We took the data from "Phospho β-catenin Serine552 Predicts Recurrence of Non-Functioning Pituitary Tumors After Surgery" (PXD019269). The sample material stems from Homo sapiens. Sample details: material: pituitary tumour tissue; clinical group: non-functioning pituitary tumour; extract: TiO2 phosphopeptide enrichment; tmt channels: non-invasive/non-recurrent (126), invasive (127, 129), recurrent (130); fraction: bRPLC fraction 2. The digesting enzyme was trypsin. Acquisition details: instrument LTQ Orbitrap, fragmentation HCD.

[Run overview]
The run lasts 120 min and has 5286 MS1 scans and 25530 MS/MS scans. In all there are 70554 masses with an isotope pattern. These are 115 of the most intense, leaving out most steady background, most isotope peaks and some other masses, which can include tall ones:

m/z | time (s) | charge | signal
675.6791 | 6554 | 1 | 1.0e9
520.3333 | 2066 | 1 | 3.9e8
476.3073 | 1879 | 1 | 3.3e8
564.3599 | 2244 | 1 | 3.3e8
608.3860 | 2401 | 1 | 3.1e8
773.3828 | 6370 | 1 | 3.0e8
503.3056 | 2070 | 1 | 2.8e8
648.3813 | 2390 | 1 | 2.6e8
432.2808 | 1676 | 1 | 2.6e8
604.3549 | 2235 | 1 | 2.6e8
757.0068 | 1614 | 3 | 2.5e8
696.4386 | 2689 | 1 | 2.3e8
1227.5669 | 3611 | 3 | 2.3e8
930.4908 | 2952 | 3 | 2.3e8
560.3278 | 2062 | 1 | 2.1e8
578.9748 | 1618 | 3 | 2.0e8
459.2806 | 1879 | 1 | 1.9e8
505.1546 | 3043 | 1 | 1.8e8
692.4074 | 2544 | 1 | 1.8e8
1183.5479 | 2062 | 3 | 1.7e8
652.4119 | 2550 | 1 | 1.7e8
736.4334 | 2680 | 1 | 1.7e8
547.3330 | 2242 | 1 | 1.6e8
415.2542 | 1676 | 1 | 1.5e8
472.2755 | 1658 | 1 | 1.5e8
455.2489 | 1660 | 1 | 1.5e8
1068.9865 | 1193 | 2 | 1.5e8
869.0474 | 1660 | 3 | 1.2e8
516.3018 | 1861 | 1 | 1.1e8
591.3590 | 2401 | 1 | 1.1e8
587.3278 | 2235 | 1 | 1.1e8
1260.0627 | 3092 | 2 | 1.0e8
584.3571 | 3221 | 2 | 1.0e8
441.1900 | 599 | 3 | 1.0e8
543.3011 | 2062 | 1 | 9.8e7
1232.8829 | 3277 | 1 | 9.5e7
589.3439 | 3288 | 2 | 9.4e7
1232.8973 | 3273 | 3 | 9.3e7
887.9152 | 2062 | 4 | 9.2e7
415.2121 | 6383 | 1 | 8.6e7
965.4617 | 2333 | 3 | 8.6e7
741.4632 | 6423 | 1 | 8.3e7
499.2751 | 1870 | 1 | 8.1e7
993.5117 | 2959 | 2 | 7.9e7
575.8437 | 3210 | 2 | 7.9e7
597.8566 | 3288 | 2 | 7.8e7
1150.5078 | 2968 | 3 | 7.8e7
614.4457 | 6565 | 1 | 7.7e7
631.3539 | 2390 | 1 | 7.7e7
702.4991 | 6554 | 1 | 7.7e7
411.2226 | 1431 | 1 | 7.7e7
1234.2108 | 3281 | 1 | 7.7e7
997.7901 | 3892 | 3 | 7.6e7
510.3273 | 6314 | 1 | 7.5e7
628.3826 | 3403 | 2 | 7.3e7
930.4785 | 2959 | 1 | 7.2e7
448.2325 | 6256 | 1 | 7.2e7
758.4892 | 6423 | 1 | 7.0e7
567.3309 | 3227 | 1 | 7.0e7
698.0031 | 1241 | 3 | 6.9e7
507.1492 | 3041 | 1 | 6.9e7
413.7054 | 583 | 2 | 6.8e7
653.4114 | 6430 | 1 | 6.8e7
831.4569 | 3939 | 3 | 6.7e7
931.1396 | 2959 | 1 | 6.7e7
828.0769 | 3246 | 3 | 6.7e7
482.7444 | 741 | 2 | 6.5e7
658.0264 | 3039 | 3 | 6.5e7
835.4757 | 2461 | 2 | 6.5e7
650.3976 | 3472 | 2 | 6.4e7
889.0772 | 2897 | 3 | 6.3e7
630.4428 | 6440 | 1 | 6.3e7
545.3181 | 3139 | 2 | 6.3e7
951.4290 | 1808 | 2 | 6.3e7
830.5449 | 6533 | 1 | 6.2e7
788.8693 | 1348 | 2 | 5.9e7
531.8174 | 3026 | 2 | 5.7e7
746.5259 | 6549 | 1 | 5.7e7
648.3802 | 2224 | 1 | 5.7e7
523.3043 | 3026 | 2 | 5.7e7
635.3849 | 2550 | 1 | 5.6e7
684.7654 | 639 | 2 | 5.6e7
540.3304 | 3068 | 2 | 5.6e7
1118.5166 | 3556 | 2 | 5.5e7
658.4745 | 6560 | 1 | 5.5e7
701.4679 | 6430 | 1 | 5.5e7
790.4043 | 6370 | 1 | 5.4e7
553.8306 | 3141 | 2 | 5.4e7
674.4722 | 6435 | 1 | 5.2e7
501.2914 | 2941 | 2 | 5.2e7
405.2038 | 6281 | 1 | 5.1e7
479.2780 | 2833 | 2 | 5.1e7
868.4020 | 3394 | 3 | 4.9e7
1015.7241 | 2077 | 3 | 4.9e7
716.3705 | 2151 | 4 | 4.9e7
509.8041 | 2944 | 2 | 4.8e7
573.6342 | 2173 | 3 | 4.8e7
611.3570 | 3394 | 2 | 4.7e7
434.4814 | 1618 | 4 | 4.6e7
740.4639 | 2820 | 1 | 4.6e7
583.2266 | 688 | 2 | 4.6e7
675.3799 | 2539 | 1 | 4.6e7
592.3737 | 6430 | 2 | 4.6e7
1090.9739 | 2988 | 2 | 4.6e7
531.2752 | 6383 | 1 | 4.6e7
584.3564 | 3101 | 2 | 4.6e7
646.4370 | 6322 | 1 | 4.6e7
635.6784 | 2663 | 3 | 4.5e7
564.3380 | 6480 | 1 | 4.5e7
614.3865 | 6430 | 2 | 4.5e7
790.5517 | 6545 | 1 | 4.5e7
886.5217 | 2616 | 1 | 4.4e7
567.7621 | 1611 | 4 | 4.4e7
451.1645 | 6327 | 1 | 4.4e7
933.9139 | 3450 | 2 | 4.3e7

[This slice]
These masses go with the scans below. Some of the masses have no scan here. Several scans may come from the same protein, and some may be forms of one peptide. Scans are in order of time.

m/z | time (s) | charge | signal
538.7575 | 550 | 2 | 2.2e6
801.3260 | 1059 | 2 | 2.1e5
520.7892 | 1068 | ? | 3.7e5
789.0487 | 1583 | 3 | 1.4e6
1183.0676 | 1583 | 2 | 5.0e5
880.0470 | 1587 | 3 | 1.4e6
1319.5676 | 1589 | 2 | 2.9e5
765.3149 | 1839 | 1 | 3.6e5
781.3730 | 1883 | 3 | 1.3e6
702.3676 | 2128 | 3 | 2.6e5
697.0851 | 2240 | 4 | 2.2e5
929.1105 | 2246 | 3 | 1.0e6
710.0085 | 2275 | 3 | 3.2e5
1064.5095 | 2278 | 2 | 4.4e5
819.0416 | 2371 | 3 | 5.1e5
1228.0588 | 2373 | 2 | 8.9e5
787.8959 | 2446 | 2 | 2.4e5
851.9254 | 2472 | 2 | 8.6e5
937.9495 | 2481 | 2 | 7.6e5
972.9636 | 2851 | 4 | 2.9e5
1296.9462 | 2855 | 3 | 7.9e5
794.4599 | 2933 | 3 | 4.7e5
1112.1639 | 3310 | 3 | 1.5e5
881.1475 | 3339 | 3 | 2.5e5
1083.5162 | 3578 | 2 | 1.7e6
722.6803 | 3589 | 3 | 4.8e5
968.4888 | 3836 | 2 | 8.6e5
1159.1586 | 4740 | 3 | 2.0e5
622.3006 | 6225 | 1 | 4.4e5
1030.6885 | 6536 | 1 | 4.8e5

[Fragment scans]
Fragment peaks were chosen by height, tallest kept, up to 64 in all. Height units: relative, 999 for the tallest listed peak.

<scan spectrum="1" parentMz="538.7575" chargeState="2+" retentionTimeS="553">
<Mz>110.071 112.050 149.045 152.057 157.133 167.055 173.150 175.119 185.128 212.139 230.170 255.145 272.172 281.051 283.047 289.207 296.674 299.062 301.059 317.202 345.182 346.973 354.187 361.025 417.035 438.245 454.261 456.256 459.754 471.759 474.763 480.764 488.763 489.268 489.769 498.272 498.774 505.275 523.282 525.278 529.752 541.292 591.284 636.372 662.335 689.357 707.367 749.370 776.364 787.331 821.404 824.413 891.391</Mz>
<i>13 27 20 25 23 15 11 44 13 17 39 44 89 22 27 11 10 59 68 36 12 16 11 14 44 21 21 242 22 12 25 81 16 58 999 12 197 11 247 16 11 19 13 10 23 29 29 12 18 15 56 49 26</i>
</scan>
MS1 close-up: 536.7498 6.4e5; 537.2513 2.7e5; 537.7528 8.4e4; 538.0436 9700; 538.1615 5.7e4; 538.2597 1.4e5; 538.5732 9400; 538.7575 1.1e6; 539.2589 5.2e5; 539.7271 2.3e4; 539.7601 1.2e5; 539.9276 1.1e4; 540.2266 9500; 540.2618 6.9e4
Peptide call: [+229.1629]-SHS[+79.9663]PSPR
Estimated confidence: 95%
Protein: Zinc finger protein 638 (ZNF638, Q14966)
Marked peaks:
- 175.119: y1
- 272.172: y2
- 456.256: y4
- 317.202: b1
- 454.261: b2
- 255.145: y2-NH3
- 438.245: y4-H2O
- 525.278: y5-H3PO4
- 662.335: y6-H3PO4
- 523.282: b3-H3PO4
- 707.367: b5-H3PO4
- 787.331: b5-H2O
- 354.187: b5-H3PO4²⁺
- 289.207: a1
- 489.769: parent-H3PO4²⁺
- 529.752: parent-H2O²⁺
- 110.071: immonium H
- 230.170: tag ion

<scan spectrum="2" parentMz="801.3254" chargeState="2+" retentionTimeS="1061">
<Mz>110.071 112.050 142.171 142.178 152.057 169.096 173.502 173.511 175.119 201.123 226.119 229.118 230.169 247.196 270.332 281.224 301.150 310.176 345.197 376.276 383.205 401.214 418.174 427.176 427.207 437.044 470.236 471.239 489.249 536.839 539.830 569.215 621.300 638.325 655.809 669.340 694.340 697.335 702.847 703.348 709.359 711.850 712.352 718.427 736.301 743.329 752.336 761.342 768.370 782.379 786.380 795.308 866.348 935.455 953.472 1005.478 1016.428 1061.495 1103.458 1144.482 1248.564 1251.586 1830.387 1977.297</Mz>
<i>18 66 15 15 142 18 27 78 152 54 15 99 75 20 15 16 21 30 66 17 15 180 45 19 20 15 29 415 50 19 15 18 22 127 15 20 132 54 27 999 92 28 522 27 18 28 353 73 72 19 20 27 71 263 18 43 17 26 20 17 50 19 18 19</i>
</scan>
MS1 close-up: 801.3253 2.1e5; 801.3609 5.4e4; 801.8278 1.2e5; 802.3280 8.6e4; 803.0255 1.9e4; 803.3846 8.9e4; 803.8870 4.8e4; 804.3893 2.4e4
Peptide call: [+229.1629]-DGS[+79.9663]PEAPAS[+79.9663]PER
Estimated confidence: 99%
Protein: Microtubule-associated protein 2 (MAP2, P11137)
Marked peaks:
- 175.119: y1
- 401.214: y3
- 736.301: y6
- 345.197: b1
- 569.215: b3
- 795.308: b5
- 866.348: b6
- 383.205: y3-H2O
- 470.236: y4-H3PO4
- 638.325: y6-H3PO4
- 709.359: y7-H3PO4
- 935.455: y9-H3PO4
- 471.239: b3-H3PO4
- 697.335: b5-H3PO4
- 768.370: b6-H3PO4
- 1016.428: b8-H2O
- 1103.458: b9-H3PO4
- 752.336: parent-H3PO4²⁺
- 230.169: tag ion

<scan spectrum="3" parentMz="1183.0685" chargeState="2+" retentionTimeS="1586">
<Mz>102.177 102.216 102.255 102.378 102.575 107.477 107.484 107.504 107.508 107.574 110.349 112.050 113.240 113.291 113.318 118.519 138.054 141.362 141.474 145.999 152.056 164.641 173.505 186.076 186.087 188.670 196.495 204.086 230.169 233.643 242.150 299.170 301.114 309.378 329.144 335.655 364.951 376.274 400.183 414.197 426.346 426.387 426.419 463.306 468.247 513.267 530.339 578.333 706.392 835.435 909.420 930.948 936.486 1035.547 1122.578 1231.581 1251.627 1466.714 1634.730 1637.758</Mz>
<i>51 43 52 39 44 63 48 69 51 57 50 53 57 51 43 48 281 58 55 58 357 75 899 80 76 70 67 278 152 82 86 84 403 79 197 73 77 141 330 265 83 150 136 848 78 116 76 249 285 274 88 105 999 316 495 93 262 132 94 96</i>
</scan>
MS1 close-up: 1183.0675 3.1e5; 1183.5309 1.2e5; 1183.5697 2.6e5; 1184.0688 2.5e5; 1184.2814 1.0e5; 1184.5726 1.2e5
Peptide call: VDNALQSGNSQESVTEQDSK[+229.1629]
Estimated confidence: 99%
Protein: Immunoglobulin kappa constant (IGKC, P01834) (or a close relative)
Marked peaks:
- 376.274: y1
- 463.306: y2
- 578.333: y3
- 706.392: y4
- 835.435: y5
- 936.486: y6
- 1035.547: y7
- 1122.578: y8
- 1251.627: y9
- 1466.714: y11
- 1637.758: y13
- 329.144: b3
- 400.183: b4
- 513.267: b5
- 186.087: int. NA
- 242.150: int. LQ
- 299.170: int. NAL
- 301.114: int. DNA
- 414.197: int. DNAL
- 230.169: tag ion

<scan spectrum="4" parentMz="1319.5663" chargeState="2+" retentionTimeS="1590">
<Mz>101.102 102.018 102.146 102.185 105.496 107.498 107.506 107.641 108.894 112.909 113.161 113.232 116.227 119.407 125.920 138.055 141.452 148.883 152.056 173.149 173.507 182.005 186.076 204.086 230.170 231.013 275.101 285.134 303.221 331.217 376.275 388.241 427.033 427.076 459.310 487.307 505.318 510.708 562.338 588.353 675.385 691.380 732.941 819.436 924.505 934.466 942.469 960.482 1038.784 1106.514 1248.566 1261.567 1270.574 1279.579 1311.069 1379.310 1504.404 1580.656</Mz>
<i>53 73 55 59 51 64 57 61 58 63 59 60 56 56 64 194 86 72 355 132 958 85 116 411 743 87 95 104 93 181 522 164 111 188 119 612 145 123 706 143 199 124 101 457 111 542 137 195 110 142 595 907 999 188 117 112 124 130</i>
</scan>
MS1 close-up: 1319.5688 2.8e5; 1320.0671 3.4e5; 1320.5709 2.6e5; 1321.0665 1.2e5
Peptide call: [+229.1629]-TGVTSTS[+79.9663]DSEEEGDDQEGEK[+229.1629]
Estimated confidence: 50%
Other candidates: [+229.1629]-TGVTST[+79.9663]SDSEEEGDDQEGEK[+229.1629], 45%
These differ only in where the modification sits.
Protein: PC4 and SFRS1-interacting protein (PSIP1, O75475)
Marked peaks under the best match:
- 376.275: y1
- 505.318: y2
- 562.338: y3
- 691.380: y4
- 819.436: y5
- 934.466: y6
- 1106.514: y8
- 331.217: b1
- 388.241: b2
- 487.307: b3
- 588.353: b4
- 675.385: b5
- 960.482: b8-H3PO4
- 303.221: a1
- 459.310: a3
- 1270.574: parent-H3PO4²⁺
- 230.170: tag ion

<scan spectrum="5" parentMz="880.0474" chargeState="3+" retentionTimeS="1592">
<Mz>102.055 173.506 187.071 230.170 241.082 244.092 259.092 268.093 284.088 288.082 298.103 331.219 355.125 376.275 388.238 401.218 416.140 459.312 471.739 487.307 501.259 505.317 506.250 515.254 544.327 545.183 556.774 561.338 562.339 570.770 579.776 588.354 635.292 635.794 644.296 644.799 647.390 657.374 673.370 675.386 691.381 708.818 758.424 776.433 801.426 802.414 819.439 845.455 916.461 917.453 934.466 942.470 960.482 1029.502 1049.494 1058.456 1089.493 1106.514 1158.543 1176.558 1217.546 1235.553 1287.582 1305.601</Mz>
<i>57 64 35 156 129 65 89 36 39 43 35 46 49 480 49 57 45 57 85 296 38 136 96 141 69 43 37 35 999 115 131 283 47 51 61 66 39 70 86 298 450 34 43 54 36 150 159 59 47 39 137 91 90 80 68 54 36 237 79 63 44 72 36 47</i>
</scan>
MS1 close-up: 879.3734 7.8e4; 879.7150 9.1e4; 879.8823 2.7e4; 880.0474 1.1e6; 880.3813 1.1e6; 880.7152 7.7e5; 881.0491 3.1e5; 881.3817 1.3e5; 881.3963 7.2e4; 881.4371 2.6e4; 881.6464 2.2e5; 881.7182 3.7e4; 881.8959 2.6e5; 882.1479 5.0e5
Peptide call: [+229.1629]-TGVTSTS[+79.9663]DSEEEGDDQEGEK[+229.1629]
Estimated confidence: 90%
Protein: PC4 and SFRS1-interacting protein (PSIP1, O75475)
Marked peaks:
- 376.275: y1
- 505.317: y2
- 562.339: y3
- 691.381: y4
- 819.439: y5
- 934.466: y6
- 1049.494: y7
- 1106.514: y8
- 1235.553: y9
- 331.219: b1
- 388.238: b2
- 487.307: b3
- 588.354: b4
- 675.386: b5
- 776.433: b6
- 1058.456: b8
- 544.327: y3-H2O
- 673.370: y4-H2O
- 801.426: y5-H2O
- 802.414: y5-NH3
- 401.218: y5-H2O²⁺
- 916.461: y6-H2O
- 1089.493: y8-NH3
- 1217.546: y9-H2O
- 657.374: b5-H2O
- 758.424: b6-H2O
- 845.455: b7-H3PO4
- 960.482: b8-H3PO4
- 1176.558: b10-H3PO4
- 1305.601: b11-H3PO4
- 459.312: a3
- 647.390: a5
- 187.071: int. EG
- 241.082: int. EE-H2O
- 244.092: int. DQ
- 259.092: int. EE
- 288.082: int. GDD
- 416.140: int. GDDQ
- 102.055: immonium E
- 230.170: tag ion

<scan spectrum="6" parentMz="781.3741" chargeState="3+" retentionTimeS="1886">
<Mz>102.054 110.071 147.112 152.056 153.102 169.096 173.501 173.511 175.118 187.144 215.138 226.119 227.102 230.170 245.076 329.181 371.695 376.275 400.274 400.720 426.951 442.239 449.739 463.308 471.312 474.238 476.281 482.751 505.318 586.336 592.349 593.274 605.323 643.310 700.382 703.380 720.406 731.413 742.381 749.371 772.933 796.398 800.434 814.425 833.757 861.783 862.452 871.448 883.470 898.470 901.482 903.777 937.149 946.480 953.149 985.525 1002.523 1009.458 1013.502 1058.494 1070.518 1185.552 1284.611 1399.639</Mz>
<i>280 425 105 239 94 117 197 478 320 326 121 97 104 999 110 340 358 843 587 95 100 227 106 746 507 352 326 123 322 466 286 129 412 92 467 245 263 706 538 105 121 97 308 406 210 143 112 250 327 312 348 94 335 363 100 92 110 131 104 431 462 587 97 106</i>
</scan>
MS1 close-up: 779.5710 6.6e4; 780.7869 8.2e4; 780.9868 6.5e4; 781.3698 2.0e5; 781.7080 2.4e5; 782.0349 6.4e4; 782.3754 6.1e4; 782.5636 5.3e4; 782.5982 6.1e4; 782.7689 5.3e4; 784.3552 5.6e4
Peptide call: [+229.1629]-AVADNNEDVDGDGVHEITSR
Estimated confidence: 99%
Protein: Jouberin (AHI1, Q8N157)
Marked peaks:
- 175.118: y1
- 476.281: y4
- 605.323: y5
- 742.381: y6
- 371.695: y6²⁺
- 898.470: y8
- 449.739: y8²⁺
- 1013.502: y9
- 1070.518: y10
- 1185.552: y11
- 593.274: y11²⁺
- 1284.611: y12
- 1399.639: y13
- 400.274: b2
- 471.312: b3
- 586.336: b4
- 700.382: b5
- 814.425: b6
- 1058.494: b8
- 102.054: immonium E
- 110.071: immonium H
- 230.170: tag ion

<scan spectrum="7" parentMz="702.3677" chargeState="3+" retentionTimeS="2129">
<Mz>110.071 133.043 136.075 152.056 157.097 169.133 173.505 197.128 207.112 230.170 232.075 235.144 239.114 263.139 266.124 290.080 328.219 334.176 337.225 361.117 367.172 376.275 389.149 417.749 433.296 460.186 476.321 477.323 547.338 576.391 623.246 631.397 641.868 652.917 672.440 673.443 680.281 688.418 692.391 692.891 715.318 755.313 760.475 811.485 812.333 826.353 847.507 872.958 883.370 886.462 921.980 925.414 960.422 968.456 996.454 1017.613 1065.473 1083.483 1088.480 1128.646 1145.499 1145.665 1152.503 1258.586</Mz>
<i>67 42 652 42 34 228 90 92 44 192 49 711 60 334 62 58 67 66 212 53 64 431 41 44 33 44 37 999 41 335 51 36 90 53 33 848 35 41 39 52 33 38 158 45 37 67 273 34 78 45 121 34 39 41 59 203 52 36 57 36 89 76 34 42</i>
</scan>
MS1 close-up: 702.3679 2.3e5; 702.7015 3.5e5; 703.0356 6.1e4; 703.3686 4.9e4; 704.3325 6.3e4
Peptide call: VYAC[+57.0215]EVTHQGLSSPVTK[+229.1629]
Estimated confidence: 99%
Protein: Immunoglobulin kappa constant (IGKC, P01834) (or a close relative)
Marked peaks:
- 376.275: y1
- 477.323: y2
- 576.391: y3
- 673.443: y4
- 337.225: y4²⁺
- 760.475: y5
- 847.507: y6
- 1017.613: y8
- 1145.665: y9
- 641.868: y10²⁺
- 692.391: y11²⁺
- 886.462: y14²⁺
- 921.980: y15²⁺
- 263.139: b2
- 334.176: b3
- 623.246: b5
- 960.422: b8
- 1088.480: b9
- 1145.499: b10
- 1258.586: b11
- 328.219: y4-H2O²⁺
- 1128.646: y9-NH3
- 235.144: a2
- 169.133: int. PV-CO
- 197.128: int. PV
- 232.075: int. AC[+57.0215]
- 239.114: int. TH
- 266.124: int. HQ
- 290.080: int. C[+57.0215]E
- 361.117: int. AC[+57.0215]E
- 367.172: int. THQ
- 389.149: int. C[+57.0215]EV
- 460.186: int. AC[+57.0215]EV
- 110.071: immonium H
- 133.043: immonium C(cam)
- 136.075: immonium Y
- 230.170: tag ion
- 692.891: y11²⁺ M+1

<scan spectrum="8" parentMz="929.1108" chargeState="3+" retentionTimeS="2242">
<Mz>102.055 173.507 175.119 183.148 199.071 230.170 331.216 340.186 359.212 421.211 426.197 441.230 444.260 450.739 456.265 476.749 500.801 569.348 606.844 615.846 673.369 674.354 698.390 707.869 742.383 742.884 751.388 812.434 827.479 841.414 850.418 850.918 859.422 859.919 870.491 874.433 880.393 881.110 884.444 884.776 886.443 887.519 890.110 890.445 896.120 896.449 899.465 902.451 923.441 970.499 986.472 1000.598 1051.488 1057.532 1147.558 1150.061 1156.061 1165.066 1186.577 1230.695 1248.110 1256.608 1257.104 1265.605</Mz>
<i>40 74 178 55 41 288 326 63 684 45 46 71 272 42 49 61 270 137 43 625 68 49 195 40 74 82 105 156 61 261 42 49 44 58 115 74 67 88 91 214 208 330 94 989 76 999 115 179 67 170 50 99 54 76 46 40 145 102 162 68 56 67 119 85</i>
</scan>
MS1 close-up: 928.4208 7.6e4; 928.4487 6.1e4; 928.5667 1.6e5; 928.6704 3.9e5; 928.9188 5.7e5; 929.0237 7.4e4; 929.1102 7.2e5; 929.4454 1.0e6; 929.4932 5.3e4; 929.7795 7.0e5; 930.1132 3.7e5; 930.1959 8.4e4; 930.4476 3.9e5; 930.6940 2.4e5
Peptide call: [+229.1629]-EPLENSASESS[+79.9663]DTELPEK[+229.1629]ER
Estimated confidence: 85%
Other candidates: [+229.1629]-EPLENSASES[+79.9663]SDTELPEK[+229.1629]ER, 10%
These differ only in where the modification sits.
Protein: Pituitary homeobox 1 (PITX1, P78337)
Marked peaks under the best match:
- 175.119: y1
- 331.216: y3²⁺
- 887.519: y5
- 444.260: y5²⁺
- 1000.598: y6
- 500.801: y6²⁺
- 1230.695: y8
- 615.846: y8²⁺
- 359.212: b1
- 456.265: b2
- 569.348: b3
- 698.390: b4
- 812.434: b5
- 899.465: b6
- 970.499: b7
- 1057.532: b8
- 1186.577: b9
- 870.491: y5-NH3
- 606.844: y8-H2O²⁺
- 707.869: y10-H3PO4²⁺
- 751.388: y11-H3PO4²⁺
- 859.422: y13-H3PO4²⁺
- 1165.066: y19-H3PO4²⁺
- 1257.104: b19-H3PO4²⁺
- 896.449: parent-H3PO4³⁺
- 923.441: parent-NH3³⁺
- 340.186: int. PLE
- 102.055: immonium E
- 230.170: tag ion
- 859.919: y13-H3PO4²⁺ M+1

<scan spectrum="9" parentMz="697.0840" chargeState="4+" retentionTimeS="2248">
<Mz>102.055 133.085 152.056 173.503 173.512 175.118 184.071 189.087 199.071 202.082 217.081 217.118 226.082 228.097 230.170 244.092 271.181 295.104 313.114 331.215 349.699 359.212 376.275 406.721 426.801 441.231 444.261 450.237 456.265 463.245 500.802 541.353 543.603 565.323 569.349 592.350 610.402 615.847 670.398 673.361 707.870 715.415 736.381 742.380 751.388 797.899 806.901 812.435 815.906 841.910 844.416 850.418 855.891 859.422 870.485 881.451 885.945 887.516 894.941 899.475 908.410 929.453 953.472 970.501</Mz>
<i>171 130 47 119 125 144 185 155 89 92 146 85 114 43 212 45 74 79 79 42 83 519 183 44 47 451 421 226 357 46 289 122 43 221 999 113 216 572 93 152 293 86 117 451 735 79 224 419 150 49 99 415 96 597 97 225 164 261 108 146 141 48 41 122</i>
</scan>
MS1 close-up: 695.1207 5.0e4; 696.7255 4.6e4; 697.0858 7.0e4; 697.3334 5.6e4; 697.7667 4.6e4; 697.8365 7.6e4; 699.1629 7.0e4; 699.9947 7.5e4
Same neutral mass as scan 8, in a different charge state and at about the same time. Recurring here: scan 8's b5, b7, y1, y3²⁺, y5, y5²⁺, y6²⁺ and y8²⁺.
Peptide call: [+229.1629]-EPLENSASESS[+79.9663]DTELPEK[+229.1629]ER
Estimated confidence: 90%
Other candidates: [+229.1629]-EPLENSASES[+79.9663]SDTELPEK[+229.1629]ER, 10%
These differ only in where the modification sits.
Protein: Pituitary homeobox 1 (PITX1, P78337)
Marked peaks under the best match:
- 175.118: y1
- 331.215: y3²⁺
- 887.516: y5
- 444.261: y5²⁺
- 500.802: y6²⁺
- 565.323: y7²⁺
- 615.847: y8²⁺
- 673.361: y9²⁺
- 908.410: y13²⁺
- 359.212: b1
- 456.265: b2
- 569.349: b3
- 812.435: b5
- 970.501: b7
- 870.485: y5-NH3
- 707.870: y10-H3PO4²⁺
- 751.388: y11-H3PO4²⁺
- 815.906: y12-H3PO4²⁺
- 855.891: y12-H2O²⁺
- 859.422: y13-H3PO4²⁺
- 894.941: y14-H3PO4²⁺
- 881.451: b6-H2O
- 953.472: b7-NH3
- 541.353: a3
- 184.071: int. NS-H2O
- 189.087: int. SE-CO
- 199.071: int. SE-H2O
- 202.082: int. NS
- 217.081: int. SE
- 226.082: int. EN-H2O
- 244.092: int. EN
- 441.231: int. TELP
- 102.055: immonium E
- 230.170: tag ion

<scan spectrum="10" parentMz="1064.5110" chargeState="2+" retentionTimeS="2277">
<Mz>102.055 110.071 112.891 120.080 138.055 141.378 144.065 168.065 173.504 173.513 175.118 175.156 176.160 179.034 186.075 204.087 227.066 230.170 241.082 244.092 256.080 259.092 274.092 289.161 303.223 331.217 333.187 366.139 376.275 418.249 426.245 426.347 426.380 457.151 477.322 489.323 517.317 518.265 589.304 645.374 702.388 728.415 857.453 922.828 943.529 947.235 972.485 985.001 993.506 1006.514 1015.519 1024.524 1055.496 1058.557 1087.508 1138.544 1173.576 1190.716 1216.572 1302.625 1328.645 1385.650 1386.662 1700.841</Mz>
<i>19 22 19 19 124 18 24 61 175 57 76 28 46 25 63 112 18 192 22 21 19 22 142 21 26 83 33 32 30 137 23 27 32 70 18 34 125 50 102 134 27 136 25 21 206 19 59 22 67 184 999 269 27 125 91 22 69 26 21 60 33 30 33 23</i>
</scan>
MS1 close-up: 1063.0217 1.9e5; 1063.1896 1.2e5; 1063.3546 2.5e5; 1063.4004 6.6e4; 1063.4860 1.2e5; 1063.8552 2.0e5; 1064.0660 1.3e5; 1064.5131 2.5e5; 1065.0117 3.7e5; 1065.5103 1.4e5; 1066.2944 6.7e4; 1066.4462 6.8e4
Peptide call: [+229.1629]-TSVQT[+79.9663]EDDQLIAGQSAR
Estimated confidence: 99%
Protein: Catenin alpha-1 (CTNNA1, P35221) (or a close relative)
Marked peaks:
- 175.118: y1
- 333.187: y3
- 518.265: y5
- 589.304: y6
- 702.388: y7
- 943.529: y9
- 1058.557: y10
- 1173.576: y11
- 1302.625: y12
- 331.217: b1
- 418.249: b2
- 517.317: b3
- 645.374: b4
- 1385.650: y13-H3PO4
- 728.415: b5-H3PO4
- 857.453: b6-H3PO4
- 972.485: b7-H3PO4
- 1087.508: b8-H3PO4
- 1328.645: b10-H3PO4
- 303.223: a1
- 489.323: a3
- 1015.519: parent-H3PO4²⁺
- 1055.496: parent-H2O²⁺
- 244.092: int. DQ
- 102.055: immonium E
- 230.170: tag ion
- 1386.662: y13-H3PO4 M+1

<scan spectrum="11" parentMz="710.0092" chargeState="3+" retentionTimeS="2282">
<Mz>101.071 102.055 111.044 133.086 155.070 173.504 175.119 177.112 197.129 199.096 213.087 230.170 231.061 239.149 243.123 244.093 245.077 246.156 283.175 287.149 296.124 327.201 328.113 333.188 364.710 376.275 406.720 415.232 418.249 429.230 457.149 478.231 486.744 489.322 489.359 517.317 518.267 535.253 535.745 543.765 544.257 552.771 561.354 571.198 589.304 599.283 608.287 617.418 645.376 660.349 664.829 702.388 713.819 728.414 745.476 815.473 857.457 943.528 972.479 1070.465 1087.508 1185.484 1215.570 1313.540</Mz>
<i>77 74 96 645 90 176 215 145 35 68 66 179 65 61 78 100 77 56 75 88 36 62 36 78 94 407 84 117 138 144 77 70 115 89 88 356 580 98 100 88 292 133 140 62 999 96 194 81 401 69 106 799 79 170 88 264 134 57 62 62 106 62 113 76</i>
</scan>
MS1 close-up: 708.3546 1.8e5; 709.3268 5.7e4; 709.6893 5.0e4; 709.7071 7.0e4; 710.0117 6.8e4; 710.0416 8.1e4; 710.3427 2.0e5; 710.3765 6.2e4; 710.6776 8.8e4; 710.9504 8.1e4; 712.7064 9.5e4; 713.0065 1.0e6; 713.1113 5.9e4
The same neutral mass as scan 10, at another charge and at about the same time. The peaks in common include scan 10's b3, b4, y1, y3, y5, y6, y7 and y9.
Peptide call: [+229.1629]-TSVQT[+79.9663]EDDQLIAGQSAR
Estimated confidence: 99%
Protein: Catenin alpha-1 (CTNNA1, P35221) (or a close relative)
Marked peaks:
- 175.119: y1
- 246.156: y2
- 333.188: y3
- 518.267: y5
- 589.304: y6
- 702.388: y7
- 815.473: y8
- 943.528: y9
- 418.249: b2
- 517.317: b3
- 645.376: b4
- 1070.465: b7
- 1185.484: b8
- 1313.540: b9
- 728.414: b5-H3PO4
- 857.457: b6-H3PO4
- 972.479: b7-H3PO4
- 1087.508: b8-H3PO4
- 1215.570: b9-H3PO4
- 489.322: a3
- 231.061: int. DD
- 244.093: int. DQ
- 245.077: int. ED
- 101.071: immonium Q
- 102.055: immonium E
- 230.170: tag ion

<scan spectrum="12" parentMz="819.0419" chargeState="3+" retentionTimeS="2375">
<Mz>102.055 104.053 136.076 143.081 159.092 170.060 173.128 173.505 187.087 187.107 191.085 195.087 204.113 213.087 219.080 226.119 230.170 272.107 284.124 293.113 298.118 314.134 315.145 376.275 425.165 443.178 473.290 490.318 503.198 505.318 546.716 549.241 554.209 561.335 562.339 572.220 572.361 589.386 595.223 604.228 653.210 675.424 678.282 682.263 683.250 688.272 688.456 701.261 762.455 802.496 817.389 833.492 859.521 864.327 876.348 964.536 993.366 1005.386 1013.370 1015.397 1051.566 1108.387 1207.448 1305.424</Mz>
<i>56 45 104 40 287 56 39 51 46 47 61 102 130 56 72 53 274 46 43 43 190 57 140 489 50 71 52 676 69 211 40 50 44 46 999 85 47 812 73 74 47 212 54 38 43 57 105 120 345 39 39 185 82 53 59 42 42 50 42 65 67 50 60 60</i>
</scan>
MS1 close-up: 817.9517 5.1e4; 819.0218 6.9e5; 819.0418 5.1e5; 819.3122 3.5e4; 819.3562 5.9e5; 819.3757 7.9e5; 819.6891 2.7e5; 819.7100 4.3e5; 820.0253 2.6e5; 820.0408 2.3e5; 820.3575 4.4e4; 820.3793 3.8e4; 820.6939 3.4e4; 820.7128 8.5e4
Peptide call: WQPDTEEEYEDSSGNVVNK[+229.1629]
Estimated confidence: 90%
Protein: Splicing factor 3A subunit 3 (SF3A3, Q12874)
Marked peaks:
- 376.275: y1
- 490.318: y2
- 589.386: y3
- 688.456: y4
- 802.496: y5
- 859.521: y6
- 315.145: b2
- 1015.397: b8
- 473.290: y2-NH3
- 572.361: y3-NH3
- 298.118: b2-NH3
- 314.134: int. PDT
- 443.178: int. PDTE
- 572.220: int. PDTEE
- 701.261: int. PDTEEE
- 102.055: immonium E
- 136.076: immonium Y
- 159.092: immonium W
- 230.170: tag ion

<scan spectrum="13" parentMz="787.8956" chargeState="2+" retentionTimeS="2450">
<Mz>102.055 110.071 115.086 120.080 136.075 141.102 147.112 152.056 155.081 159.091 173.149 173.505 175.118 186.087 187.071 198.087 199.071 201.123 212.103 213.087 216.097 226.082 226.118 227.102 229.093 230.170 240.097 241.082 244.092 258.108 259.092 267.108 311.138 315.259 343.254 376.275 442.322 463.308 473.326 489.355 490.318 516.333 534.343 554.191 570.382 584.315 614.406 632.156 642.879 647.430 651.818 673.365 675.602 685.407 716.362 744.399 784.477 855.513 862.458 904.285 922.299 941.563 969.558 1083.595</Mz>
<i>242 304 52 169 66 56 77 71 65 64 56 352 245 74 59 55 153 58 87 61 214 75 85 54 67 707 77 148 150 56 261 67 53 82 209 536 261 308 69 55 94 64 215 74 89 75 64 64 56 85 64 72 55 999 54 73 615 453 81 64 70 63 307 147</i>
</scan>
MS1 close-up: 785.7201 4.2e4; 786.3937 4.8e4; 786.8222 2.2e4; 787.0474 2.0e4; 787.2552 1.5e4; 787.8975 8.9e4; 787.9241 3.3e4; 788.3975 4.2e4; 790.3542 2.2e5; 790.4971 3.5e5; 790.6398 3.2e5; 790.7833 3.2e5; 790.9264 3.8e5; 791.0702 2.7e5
Peptide call: [+229.1629]-LVQDVANNTNEE
Estimated confidence: 99%
Protein: 60 kDa heat shock protein, mitochondrial (HSPD1, P10809)
Marked peaks:
- 343.254: b1
- 442.322: b2
- 570.382: b3
- 685.407: b4
- 784.477: b5
- 855.513: b6
- 969.558: b7
- 1083.595: b8
- 259.092: y2-H2O
- 315.259: a1
- 941.563: a7
- 102.055: immonium E
- 230.170: tag ion

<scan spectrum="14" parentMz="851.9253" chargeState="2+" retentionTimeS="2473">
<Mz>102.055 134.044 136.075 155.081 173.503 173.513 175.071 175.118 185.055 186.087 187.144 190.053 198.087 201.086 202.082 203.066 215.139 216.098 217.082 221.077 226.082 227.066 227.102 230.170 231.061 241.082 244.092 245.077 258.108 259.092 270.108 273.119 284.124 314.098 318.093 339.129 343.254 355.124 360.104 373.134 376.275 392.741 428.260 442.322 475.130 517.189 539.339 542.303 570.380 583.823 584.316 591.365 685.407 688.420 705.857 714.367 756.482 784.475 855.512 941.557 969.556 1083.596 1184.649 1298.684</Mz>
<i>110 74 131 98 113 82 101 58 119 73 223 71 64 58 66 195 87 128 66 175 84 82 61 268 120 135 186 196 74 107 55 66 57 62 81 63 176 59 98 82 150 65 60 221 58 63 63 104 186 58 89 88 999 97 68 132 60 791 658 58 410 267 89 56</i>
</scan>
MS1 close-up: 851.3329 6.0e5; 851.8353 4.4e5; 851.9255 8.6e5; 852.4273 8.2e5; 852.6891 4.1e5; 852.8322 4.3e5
Relative to scan 13, this peptide measures about 128.06 Da heavier. The peaks in common include that scan's b1, b2, b3, b4, b5, b6, b7 and b8.
Peptide call: [+229.1629]-LVQDVANNTNEEAG
Estimated confidence: 99%
Protein: 60 kDa heat shock protein, mitochondrial (HSPD1, P10809)
Marked peaks:
- 343.254: b1
- 442.322: b2
- 570.380: b3
- 685.407: b4
- 784.475: b5
- 855.512: b6
- 969.556: b7
- 1083.596: b8
- 1184.649: b9
- 1298.684: b10
- 258.108: y3-H2O
- 756.482: a5
- 941.557: a7
- 186.087: int. AN
- 198.087: int. NT-H2O
- 201.086: int. EA
- 216.098: int. NT
- 241.082: int. EE-H2O
- 244.092: int. QD
- 259.092: int. EE
- 355.124: int. NEE-H2O
- 373.134: int. NEE
- 102.055: immonium E
- 230.170: tag ion

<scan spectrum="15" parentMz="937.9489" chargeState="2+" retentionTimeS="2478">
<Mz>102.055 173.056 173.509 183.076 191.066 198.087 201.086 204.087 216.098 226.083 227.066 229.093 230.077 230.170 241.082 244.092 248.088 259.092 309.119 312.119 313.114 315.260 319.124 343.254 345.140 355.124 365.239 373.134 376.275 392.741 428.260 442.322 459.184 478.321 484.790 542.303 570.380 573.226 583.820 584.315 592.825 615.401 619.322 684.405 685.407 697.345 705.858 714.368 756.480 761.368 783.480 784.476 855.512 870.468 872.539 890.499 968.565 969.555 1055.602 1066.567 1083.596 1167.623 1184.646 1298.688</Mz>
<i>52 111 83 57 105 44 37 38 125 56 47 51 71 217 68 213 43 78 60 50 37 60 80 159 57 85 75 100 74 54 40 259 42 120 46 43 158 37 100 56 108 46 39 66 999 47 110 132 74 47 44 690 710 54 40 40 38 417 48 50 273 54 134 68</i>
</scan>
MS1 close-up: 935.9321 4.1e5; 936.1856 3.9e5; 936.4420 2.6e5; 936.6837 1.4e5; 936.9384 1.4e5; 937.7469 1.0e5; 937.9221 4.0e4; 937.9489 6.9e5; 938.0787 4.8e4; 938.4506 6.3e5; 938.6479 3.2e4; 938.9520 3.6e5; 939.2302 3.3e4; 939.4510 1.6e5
Compared with scan 14, the neutral mass is about 172.05 Da heavier. Recurring here: that scan's b3, b4, b5, b6, b7, b8, b9 and b10.
Peptide call: [+229.1629]-LVQDVANNTNEEAGDG
Estimated confidence: 99%
Protein: 60 kDa heat shock protein, mitochondrial (HSPD1, P10809)
Marked peaks:
- 191.066: y2
- 248.088: y3
- 319.124: y4
- 343.254: b1
- 442.322: b2
- 570.380: b3
- 685.407: b4
- 784.476: b5
- 855.512: b6
- 969.555: b7
- 1083.596: b8
- 1184.646: b9
- 1298.688: b10
- 173.056: y2-H2O
- 230.077: y3-H2O
- 1066.567: b8-NH3
- 1167.623: b9-NH3
- 315.260: a1
- 756.480: a5
- 1055.602: a8
- 183.076: int. EA-H2O
- 198.087: int. NT-H2O
- 201.086: int. EA
- 216.098: int. NT
- 229.093: int. NN
- 241.082: int. EE-H2O
- 244.092: int. QD
- 259.092: int. EE
- 345.140: int. TNE
- 355.124: int. NEE-H2O
- 373.134: int. NEE
- 459.184: int. NTNE
- 102.055: immonium E
- 230.170: tag ion

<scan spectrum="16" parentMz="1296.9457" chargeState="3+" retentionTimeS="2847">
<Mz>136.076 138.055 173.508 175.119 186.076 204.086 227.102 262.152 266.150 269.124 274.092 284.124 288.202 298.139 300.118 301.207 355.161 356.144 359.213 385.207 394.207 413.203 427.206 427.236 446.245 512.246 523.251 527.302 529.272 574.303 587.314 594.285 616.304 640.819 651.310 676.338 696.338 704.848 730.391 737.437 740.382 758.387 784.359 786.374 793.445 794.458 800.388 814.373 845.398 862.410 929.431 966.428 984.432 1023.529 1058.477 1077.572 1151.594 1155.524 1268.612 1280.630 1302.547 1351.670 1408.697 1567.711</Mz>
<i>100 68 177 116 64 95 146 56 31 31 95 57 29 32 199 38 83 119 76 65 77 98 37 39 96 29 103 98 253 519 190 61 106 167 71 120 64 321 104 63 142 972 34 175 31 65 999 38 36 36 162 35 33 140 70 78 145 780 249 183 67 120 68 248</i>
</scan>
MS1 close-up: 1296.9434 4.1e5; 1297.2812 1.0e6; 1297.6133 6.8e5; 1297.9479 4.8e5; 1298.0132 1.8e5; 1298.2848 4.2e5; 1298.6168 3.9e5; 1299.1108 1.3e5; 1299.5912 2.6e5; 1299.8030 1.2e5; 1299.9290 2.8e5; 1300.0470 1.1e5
Peptide call: [+229.1629]-ESQPSPPAQEAGYSTLAQSYPSDLPEEPSSPQER
Estimated confidence: 99%
Protein: Microtubule-associated protein 2 (MAP2, P11137)
Marked peaks:
- 175.119: y1
- 529.272: y4
- 616.304: y5
- 800.388: y7
- 929.431: y8
- 1058.477: y9
- 1155.524: y10
- 1268.612: y11
- 1567.711: y14
- 784.359: y14²⁺
- 359.213: b1
- 446.245: b2
- 574.303: b3
- 758.387: b5
- 1023.529: b8
- 1151.594: b9
- 1280.630: b10
- 1351.670: b11
- 1408.697: b12
- 512.246: y4-NH3
- 740.382: b5-H2O
- 730.391: a5
- 227.102: int. PE
- 266.150: int. PPA
- 300.118: int. PSD
- 355.161: int. PQE
- 356.144: int. PEE
- 394.207: int. PPAQ
- 413.203: int. PSDL
- 523.251: int. PPAQE
- 594.285: int. PPAQEA
- 136.076: immonium Y

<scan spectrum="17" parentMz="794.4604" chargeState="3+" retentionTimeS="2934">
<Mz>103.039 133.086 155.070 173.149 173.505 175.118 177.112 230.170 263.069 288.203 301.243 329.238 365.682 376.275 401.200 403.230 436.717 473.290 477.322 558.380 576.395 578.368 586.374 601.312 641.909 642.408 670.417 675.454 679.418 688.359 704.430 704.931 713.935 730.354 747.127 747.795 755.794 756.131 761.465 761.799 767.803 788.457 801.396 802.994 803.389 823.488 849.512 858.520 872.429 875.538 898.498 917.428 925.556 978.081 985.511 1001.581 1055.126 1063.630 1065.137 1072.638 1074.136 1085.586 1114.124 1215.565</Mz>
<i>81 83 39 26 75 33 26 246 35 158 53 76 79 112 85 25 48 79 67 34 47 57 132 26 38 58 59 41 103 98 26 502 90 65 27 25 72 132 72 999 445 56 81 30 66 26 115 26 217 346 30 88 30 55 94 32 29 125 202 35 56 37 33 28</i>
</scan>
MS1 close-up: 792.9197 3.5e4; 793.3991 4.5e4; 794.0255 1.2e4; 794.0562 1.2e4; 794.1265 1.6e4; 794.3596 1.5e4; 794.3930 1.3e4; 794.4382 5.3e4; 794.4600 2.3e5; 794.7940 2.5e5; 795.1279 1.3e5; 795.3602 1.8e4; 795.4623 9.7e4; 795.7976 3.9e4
Peptide call: [+229.1629]-VGSLPLEK[+229.1629]GS[+79.9663]PVTTTK[+229.1629]
Estimated confidence: 99%
Protein: G protein-regulated inducer of neurite outgrowth 1 (GPRIN1, Q7Z2K8)
Marked peaks:
- 376.275: y1
- 477.322: y2
- 578.368: y3
- 679.418: y4
- 875.538: y6
- 898.498: y12²⁺
- 329.238: b1
- 473.290: b3
- 586.374: b4
- 925.556: b7
- 641.909: b8²⁺
- 670.417: b9²⁺
- 761.465: y5-NH3
- 1001.581: y8-H3PO4
- 849.512: y12-H3PO4²⁺
- 978.081: y15-H3PO4²⁺
- 704.931: b10-H3PO4²⁺
- 802.994: b12-H3PO4²⁺
- 301.243: a1
- 558.380: a4
- 761.799: parent-H3PO4³⁺
- 788.457: parent-H2O³⁺
- 230.170: tag ion
- 642.408: b8²⁺ M+1

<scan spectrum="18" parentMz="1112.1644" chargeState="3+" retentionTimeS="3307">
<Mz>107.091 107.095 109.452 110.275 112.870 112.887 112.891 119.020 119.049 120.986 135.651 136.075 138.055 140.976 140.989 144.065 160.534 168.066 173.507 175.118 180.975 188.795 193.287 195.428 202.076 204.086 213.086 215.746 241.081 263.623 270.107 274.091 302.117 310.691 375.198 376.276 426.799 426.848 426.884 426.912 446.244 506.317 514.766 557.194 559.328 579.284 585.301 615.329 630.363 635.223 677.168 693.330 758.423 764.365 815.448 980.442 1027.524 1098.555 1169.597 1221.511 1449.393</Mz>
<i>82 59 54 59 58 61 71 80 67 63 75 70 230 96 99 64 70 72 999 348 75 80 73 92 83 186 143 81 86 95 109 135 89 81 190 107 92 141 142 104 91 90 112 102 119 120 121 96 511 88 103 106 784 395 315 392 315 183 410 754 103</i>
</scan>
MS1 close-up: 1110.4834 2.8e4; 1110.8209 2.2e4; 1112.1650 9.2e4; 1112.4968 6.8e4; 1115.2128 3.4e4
Peptide call: [+229.1629]-ESLAQGPDAATTDELSSLGS[+79.9663]DSEANGFAER
Estimated confidence: 90%
Protein: TBC1 domain family member 10A (TBC1D10A, Q9BXI6)
Marked peaks:
- 175.118: y1
- 375.198: y3
- 579.284: y5
- 693.330: y6
- 764.365: y7
- 980.442: y9
- 446.244: b2
- 559.328: b3
- 630.363: b4
- 758.423: b5
- 815.448: b6
- 1027.524: b8
- 1098.555: b9
- 1169.597: b10
- 1221.511: y12-H3PO4
- 213.086: int. PD
- 270.107: int. GPD

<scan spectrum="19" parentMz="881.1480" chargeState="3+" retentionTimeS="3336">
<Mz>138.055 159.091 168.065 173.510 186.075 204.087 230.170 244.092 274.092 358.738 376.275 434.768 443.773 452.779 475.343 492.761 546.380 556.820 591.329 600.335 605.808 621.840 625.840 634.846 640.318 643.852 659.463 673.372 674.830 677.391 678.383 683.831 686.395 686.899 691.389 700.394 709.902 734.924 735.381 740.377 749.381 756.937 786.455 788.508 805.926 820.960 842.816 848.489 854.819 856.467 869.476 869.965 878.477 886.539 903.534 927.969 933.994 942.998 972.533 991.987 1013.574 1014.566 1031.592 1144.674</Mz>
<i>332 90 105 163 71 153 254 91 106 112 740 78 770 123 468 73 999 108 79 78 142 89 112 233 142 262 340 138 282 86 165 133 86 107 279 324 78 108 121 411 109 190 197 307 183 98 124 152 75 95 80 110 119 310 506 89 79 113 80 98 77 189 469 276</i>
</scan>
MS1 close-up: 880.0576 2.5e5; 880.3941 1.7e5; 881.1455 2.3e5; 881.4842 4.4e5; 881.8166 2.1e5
Peptide call: [+229.1629]-K[+229.1629]ETS[+79.9663]PESSLIQDEIAVK[+229.1629]
Estimated confidence: 95%
Protein: Microtubule-associated protein 2 (MAP2, P11137)
Marked peaks:
- 376.275: y1
- 475.343: y2
- 546.380: y3
- 659.463: y4
- 788.508: y5
- 903.534: y6
- 1031.592: y7
- 1144.674: y8
- 358.738: b2²⁺
- 492.761: b4²⁺
- 605.808: b6²⁺
- 749.381: b9²⁺
- 805.926: b10²⁺
- 991.987: b13²⁺
- 1013.574: y7-H2O
- 1014.566: y7-NH3
- 886.539: b4-H3PO4
- 443.773: b4-H3PO4²⁺
- 556.820: b6-H3PO4²⁺
- 600.335: b7-H3PO4²⁺
- 640.318: b7-H2O²⁺
- 643.852: b8-H3PO4²⁺
- 683.831: b8-H2O²⁺
- 700.394: b9-H3PO4²⁺
- 740.377: b9-H2O²⁺
- 756.937: b10-H3PO4²⁺
- 820.960: b11-H3PO4²⁺
- 878.477: b12-H3PO4²⁺
- 942.998: b13-H3PO4²⁺
- 848.489: parent-H3PO4³⁺
- 244.092: int. QD
- 230.170: tag ion

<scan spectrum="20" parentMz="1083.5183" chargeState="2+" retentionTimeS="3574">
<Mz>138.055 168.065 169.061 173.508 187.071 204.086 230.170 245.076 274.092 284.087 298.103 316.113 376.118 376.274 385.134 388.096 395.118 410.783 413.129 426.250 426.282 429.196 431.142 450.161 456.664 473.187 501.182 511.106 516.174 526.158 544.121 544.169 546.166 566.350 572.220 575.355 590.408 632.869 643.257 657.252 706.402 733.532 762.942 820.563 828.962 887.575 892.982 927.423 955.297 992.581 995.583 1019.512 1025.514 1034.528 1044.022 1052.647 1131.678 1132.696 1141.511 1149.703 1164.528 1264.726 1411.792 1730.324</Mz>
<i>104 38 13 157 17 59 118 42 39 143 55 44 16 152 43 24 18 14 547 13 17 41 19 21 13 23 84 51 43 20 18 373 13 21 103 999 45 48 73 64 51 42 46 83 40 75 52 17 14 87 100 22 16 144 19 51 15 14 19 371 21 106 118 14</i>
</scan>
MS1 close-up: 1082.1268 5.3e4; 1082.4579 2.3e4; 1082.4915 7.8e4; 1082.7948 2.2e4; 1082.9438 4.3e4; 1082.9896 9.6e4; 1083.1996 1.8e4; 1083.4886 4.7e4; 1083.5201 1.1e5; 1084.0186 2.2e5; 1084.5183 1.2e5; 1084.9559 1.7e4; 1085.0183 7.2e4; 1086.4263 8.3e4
Peptide call: [+42.0106]-S[+79.9663]GDEMIFDPTMSK[+229.1629]K[+229.1629]
Estimated confidence: 99%
Protein: Eukaryotic translation initiation factor 2 subunit 2 (EIF2S2, P20042)
Marked peaks:
- 376.274: y1
- 733.532: y2
- 820.563: y3
- 1052.647: y5
- 1149.703: y6
- 1264.726: y7
- 632.869: y7²⁺
- 1411.792: y8
- 706.402: y8²⁺
- 762.942: y9²⁺
- 892.982: y11²⁺
- 511.106: b4
- 169.061: b2-H3PO4
- 284.087: b3-H3PO4
- 413.129: b4-H3PO4
- 544.169: b5-H3PO4
- 657.252: b6-H3PO4
- 1034.528: parent-H3PO4²⁺
- 245.076: int. DE
- 376.118: int. DEM
- 230.170: tag ion

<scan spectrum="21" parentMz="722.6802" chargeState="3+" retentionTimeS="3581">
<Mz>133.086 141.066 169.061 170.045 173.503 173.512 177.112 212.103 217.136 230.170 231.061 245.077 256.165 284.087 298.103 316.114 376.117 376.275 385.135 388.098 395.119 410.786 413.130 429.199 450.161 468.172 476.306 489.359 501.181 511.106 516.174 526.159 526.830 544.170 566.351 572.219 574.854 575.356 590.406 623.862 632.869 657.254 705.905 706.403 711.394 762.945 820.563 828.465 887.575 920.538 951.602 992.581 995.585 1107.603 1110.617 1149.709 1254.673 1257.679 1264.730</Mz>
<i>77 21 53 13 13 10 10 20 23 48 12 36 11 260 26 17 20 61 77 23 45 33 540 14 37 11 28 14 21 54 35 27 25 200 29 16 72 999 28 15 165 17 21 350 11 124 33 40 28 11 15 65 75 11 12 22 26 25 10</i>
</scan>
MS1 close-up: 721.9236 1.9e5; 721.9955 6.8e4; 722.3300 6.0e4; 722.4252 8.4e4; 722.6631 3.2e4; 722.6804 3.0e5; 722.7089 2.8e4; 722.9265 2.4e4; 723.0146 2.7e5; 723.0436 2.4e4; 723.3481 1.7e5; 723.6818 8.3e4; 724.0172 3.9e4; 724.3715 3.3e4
Same neutral mass as scan 20, in a different charge state and at about the same time. Shared peaks include scan 20's b4, y1, y3, y6, y7, y7²⁺, y8²⁺ and y9²⁺.
Peptide call: [+42.0106]-S[+79.9663]GDEMIFDPTMSK[+229.1629]K[+229.1629]
Estimated confidence: 99%
Protein: Eukaryotic translation initiation factor 2 subunit 2 (EIF2S2, P20042)
Marked peaks:
- 376.275: y1
- 820.563: y3
- 410.786: y3²⁺
- 951.602: y4
- 476.306: y4²⁺
- 526.830: y5²⁺
- 1149.709: y6
- 575.356: y6²⁺
- 1264.730: y7
- 632.869: y7²⁺
- 706.403: y8²⁺
- 762.945: y9²⁺
- 828.465: y10²⁺
- 511.106: b4
- 566.351: y6-H2O²⁺
- 623.862: y7-H2O²⁺
- 169.061: b2-H3PO4
- 284.087: b3-H3PO4
- 413.130: b4-H3PO4
- 544.170: b5-H3PO4
- 657.254: b6-H3PO4
- 245.077: int. DE
- 376.117: int. DEM
- 230.170: tag ion

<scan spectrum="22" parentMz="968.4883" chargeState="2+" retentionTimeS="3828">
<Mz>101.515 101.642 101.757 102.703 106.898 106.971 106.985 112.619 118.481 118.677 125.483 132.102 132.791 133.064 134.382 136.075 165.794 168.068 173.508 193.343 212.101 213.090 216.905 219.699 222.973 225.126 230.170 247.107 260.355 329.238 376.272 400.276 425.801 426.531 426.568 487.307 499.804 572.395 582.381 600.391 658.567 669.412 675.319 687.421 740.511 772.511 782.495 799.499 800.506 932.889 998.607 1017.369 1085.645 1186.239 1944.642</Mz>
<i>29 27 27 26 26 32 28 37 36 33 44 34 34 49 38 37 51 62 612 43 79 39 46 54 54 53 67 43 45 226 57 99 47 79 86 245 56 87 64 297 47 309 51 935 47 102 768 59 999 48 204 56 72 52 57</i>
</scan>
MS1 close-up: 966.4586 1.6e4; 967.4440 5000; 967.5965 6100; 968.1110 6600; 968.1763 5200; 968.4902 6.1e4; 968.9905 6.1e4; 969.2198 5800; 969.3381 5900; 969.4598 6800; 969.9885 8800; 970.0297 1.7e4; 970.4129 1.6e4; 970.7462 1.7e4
Peptide call: not identified

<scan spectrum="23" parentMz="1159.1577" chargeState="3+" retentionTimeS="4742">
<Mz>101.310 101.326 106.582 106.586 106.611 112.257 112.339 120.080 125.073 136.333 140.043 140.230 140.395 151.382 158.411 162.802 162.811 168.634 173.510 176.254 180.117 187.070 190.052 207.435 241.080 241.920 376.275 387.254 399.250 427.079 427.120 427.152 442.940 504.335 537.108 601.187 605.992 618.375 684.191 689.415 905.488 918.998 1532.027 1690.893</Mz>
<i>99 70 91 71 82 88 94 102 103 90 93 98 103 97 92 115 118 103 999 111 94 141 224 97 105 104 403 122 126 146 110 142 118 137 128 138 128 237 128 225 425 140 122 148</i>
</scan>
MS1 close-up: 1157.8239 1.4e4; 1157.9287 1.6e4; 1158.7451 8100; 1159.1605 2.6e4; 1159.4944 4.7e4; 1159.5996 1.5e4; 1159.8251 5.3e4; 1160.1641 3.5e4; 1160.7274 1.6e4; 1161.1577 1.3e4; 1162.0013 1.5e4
Peptide call: [+42.0106]-M[+15.9949]NGEEEFFDAVTGFDSDNSSGEFSEANQK[+229.1629]
Estimated confidence: 60%
Other candidates: none of these, 40%
Protein: Oxysterol-binding protein-related protein 2 (OSBPL2, Q9H1P3), if the peptide is right
Marked peaks:
- 376.275: y1
- 504.335: y2
- 618.375: y3
- 689.415: y4
- 905.488: y6
- 190.052: b1
- 601.187: b5-H2O
- 120.080: immonium F

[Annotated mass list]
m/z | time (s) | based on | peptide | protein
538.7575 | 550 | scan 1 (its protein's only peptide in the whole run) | [+229.1629]-SHS[+79.9663]PSPR | ZNF638 (rests on one peptide)
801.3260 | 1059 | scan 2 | [+229.1629]-DGS[+79.9663]PEAPAS[+79.9663]PER | MAP2
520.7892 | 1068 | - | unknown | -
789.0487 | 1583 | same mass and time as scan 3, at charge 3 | VDNALQSGNSQESVTEQDSK[+229.1629] | IGKC (or a close relative)
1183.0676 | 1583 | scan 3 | VDNALQSGNSQESVTEQDSK[+229.1629] | IGKC (or a close relative)
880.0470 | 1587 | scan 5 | [+229.1629]-TGVTSTS[+79.9663]DSEEEGDDQEGEK[+229.1629] | PSIP1
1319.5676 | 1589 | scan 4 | [+229.1629]-TGVTSTS[+79.9663]DSEEEGDDQEGEK[+229.1629] (site uncertain) | PSIP1
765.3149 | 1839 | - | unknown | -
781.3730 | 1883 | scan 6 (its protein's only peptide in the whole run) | [+229.1629]-AVADNNEDVDGDGVHEITSR | AHI1 (rests on one peptide)
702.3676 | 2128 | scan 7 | VYAC[+57.0215]EVTHQGLSSPVTK[+229.1629] | IGKC (or a close relative)
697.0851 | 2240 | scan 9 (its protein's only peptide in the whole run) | [+229.1629]-EPLENSASESS[+79.9663]DTELPEK[+229.1629]ER (site uncertain) | PITX1 (rests on one peptide)
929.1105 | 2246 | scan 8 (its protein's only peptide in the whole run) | [+229.1629]-EPLENSASESS[+79.9663]DTELPEK[+229.1629]ER (site uncertain) | PITX1 (rests on one peptide)
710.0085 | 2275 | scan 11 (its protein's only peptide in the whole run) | [+229.1629]-TSVQT[+79.9663]EDDQLIAGQSAR | CTNNA1 (or a close relative) (rests on one peptide)
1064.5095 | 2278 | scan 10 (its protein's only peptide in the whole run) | [+229.1629]-TSVQT[+79.9663]EDDQLIAGQSAR | CTNNA1 (or a close relative) (rests on one peptide)
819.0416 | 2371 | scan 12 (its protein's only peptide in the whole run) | WQPDTEEEYEDSSGNVVNK[+229.1629] | SF3A3 (rests on one peptide)
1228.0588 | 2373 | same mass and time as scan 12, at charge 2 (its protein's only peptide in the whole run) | WQPDTEEEYEDSSGNVVNK[+229.1629] | SF3A3 (rests on one peptide)
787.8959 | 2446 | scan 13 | [+229.1629]-LVQDVANNTNEE | HSPD1
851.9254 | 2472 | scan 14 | [+229.1629]-LVQDVANNTNEEAG | HSPD1
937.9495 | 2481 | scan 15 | [+229.1629]-LVQDVANNTNEEAGDG | HSPD1
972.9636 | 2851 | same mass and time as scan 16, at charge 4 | [+229.1629]-ESQPSPPAQEAGYSTLAQSYPSDLPEEPSSPQER | MAP2
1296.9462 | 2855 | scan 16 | [+229.1629]-ESQPSPPAQEAGYSTLAQSYPSDLPEEPSSPQER | MAP2
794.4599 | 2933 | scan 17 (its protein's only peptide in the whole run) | [+229.1629]-VGSLPLEK[+229.1629]GS[+79.9663]PVTTTK[+229.1629] | GPRIN1 (rests on one peptide)
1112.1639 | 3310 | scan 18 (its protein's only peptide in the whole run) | [+229.1629]-ESLAQGPDAATTDELSSLGS[+79.9663]DSEANGFAER | TBC1D10A (rests on one peptide)
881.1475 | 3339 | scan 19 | [+229.1629]-K[+229.1629]ETS[+79.9663]PESSLIQDEIAVK[+229.1629] | MAP2
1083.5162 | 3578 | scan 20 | [+42.0106]-S[+79.9663]GDEMIFDPTMSK[+229.1629]K[+229.1629] | EIF2S2
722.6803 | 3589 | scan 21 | [+42.0106]-S[+79.9663]GDEMIFDPTMSK[+229.1629]K[+229.1629] | EIF2S2
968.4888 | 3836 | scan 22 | unknown | -
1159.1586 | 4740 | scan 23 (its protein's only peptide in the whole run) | [+42.0106]-M[+15.9949]NGEEEFFDAVTGFDSDNSSGEFSEANQK[+229.1629] (uncertain) | OSBPL2, if the peptide is right (rests on one peptide)
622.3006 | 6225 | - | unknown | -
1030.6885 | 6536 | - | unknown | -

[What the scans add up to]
- Scans 2, 16 and 19: 3 peptides of Microtubule-associated protein 2 (MAP2, P11137). These scans cover residues 625-658, 1152-1168 and 1345-1356 of its 1827 residues.
- Scans 3 and 7: 2 peptides of Immunoglobulin kappa constant (IGKC, P01834). These scans cover residues 43-62 and 84-100 of its 107 residues. Each could also come from a close relative.
- Scans 13, 14 and 15: 3 peptides of 60 kDa heat shock protein, mitochondrial (HSPD1, P10809). These scans cover residues 97-112 of its 573 residues.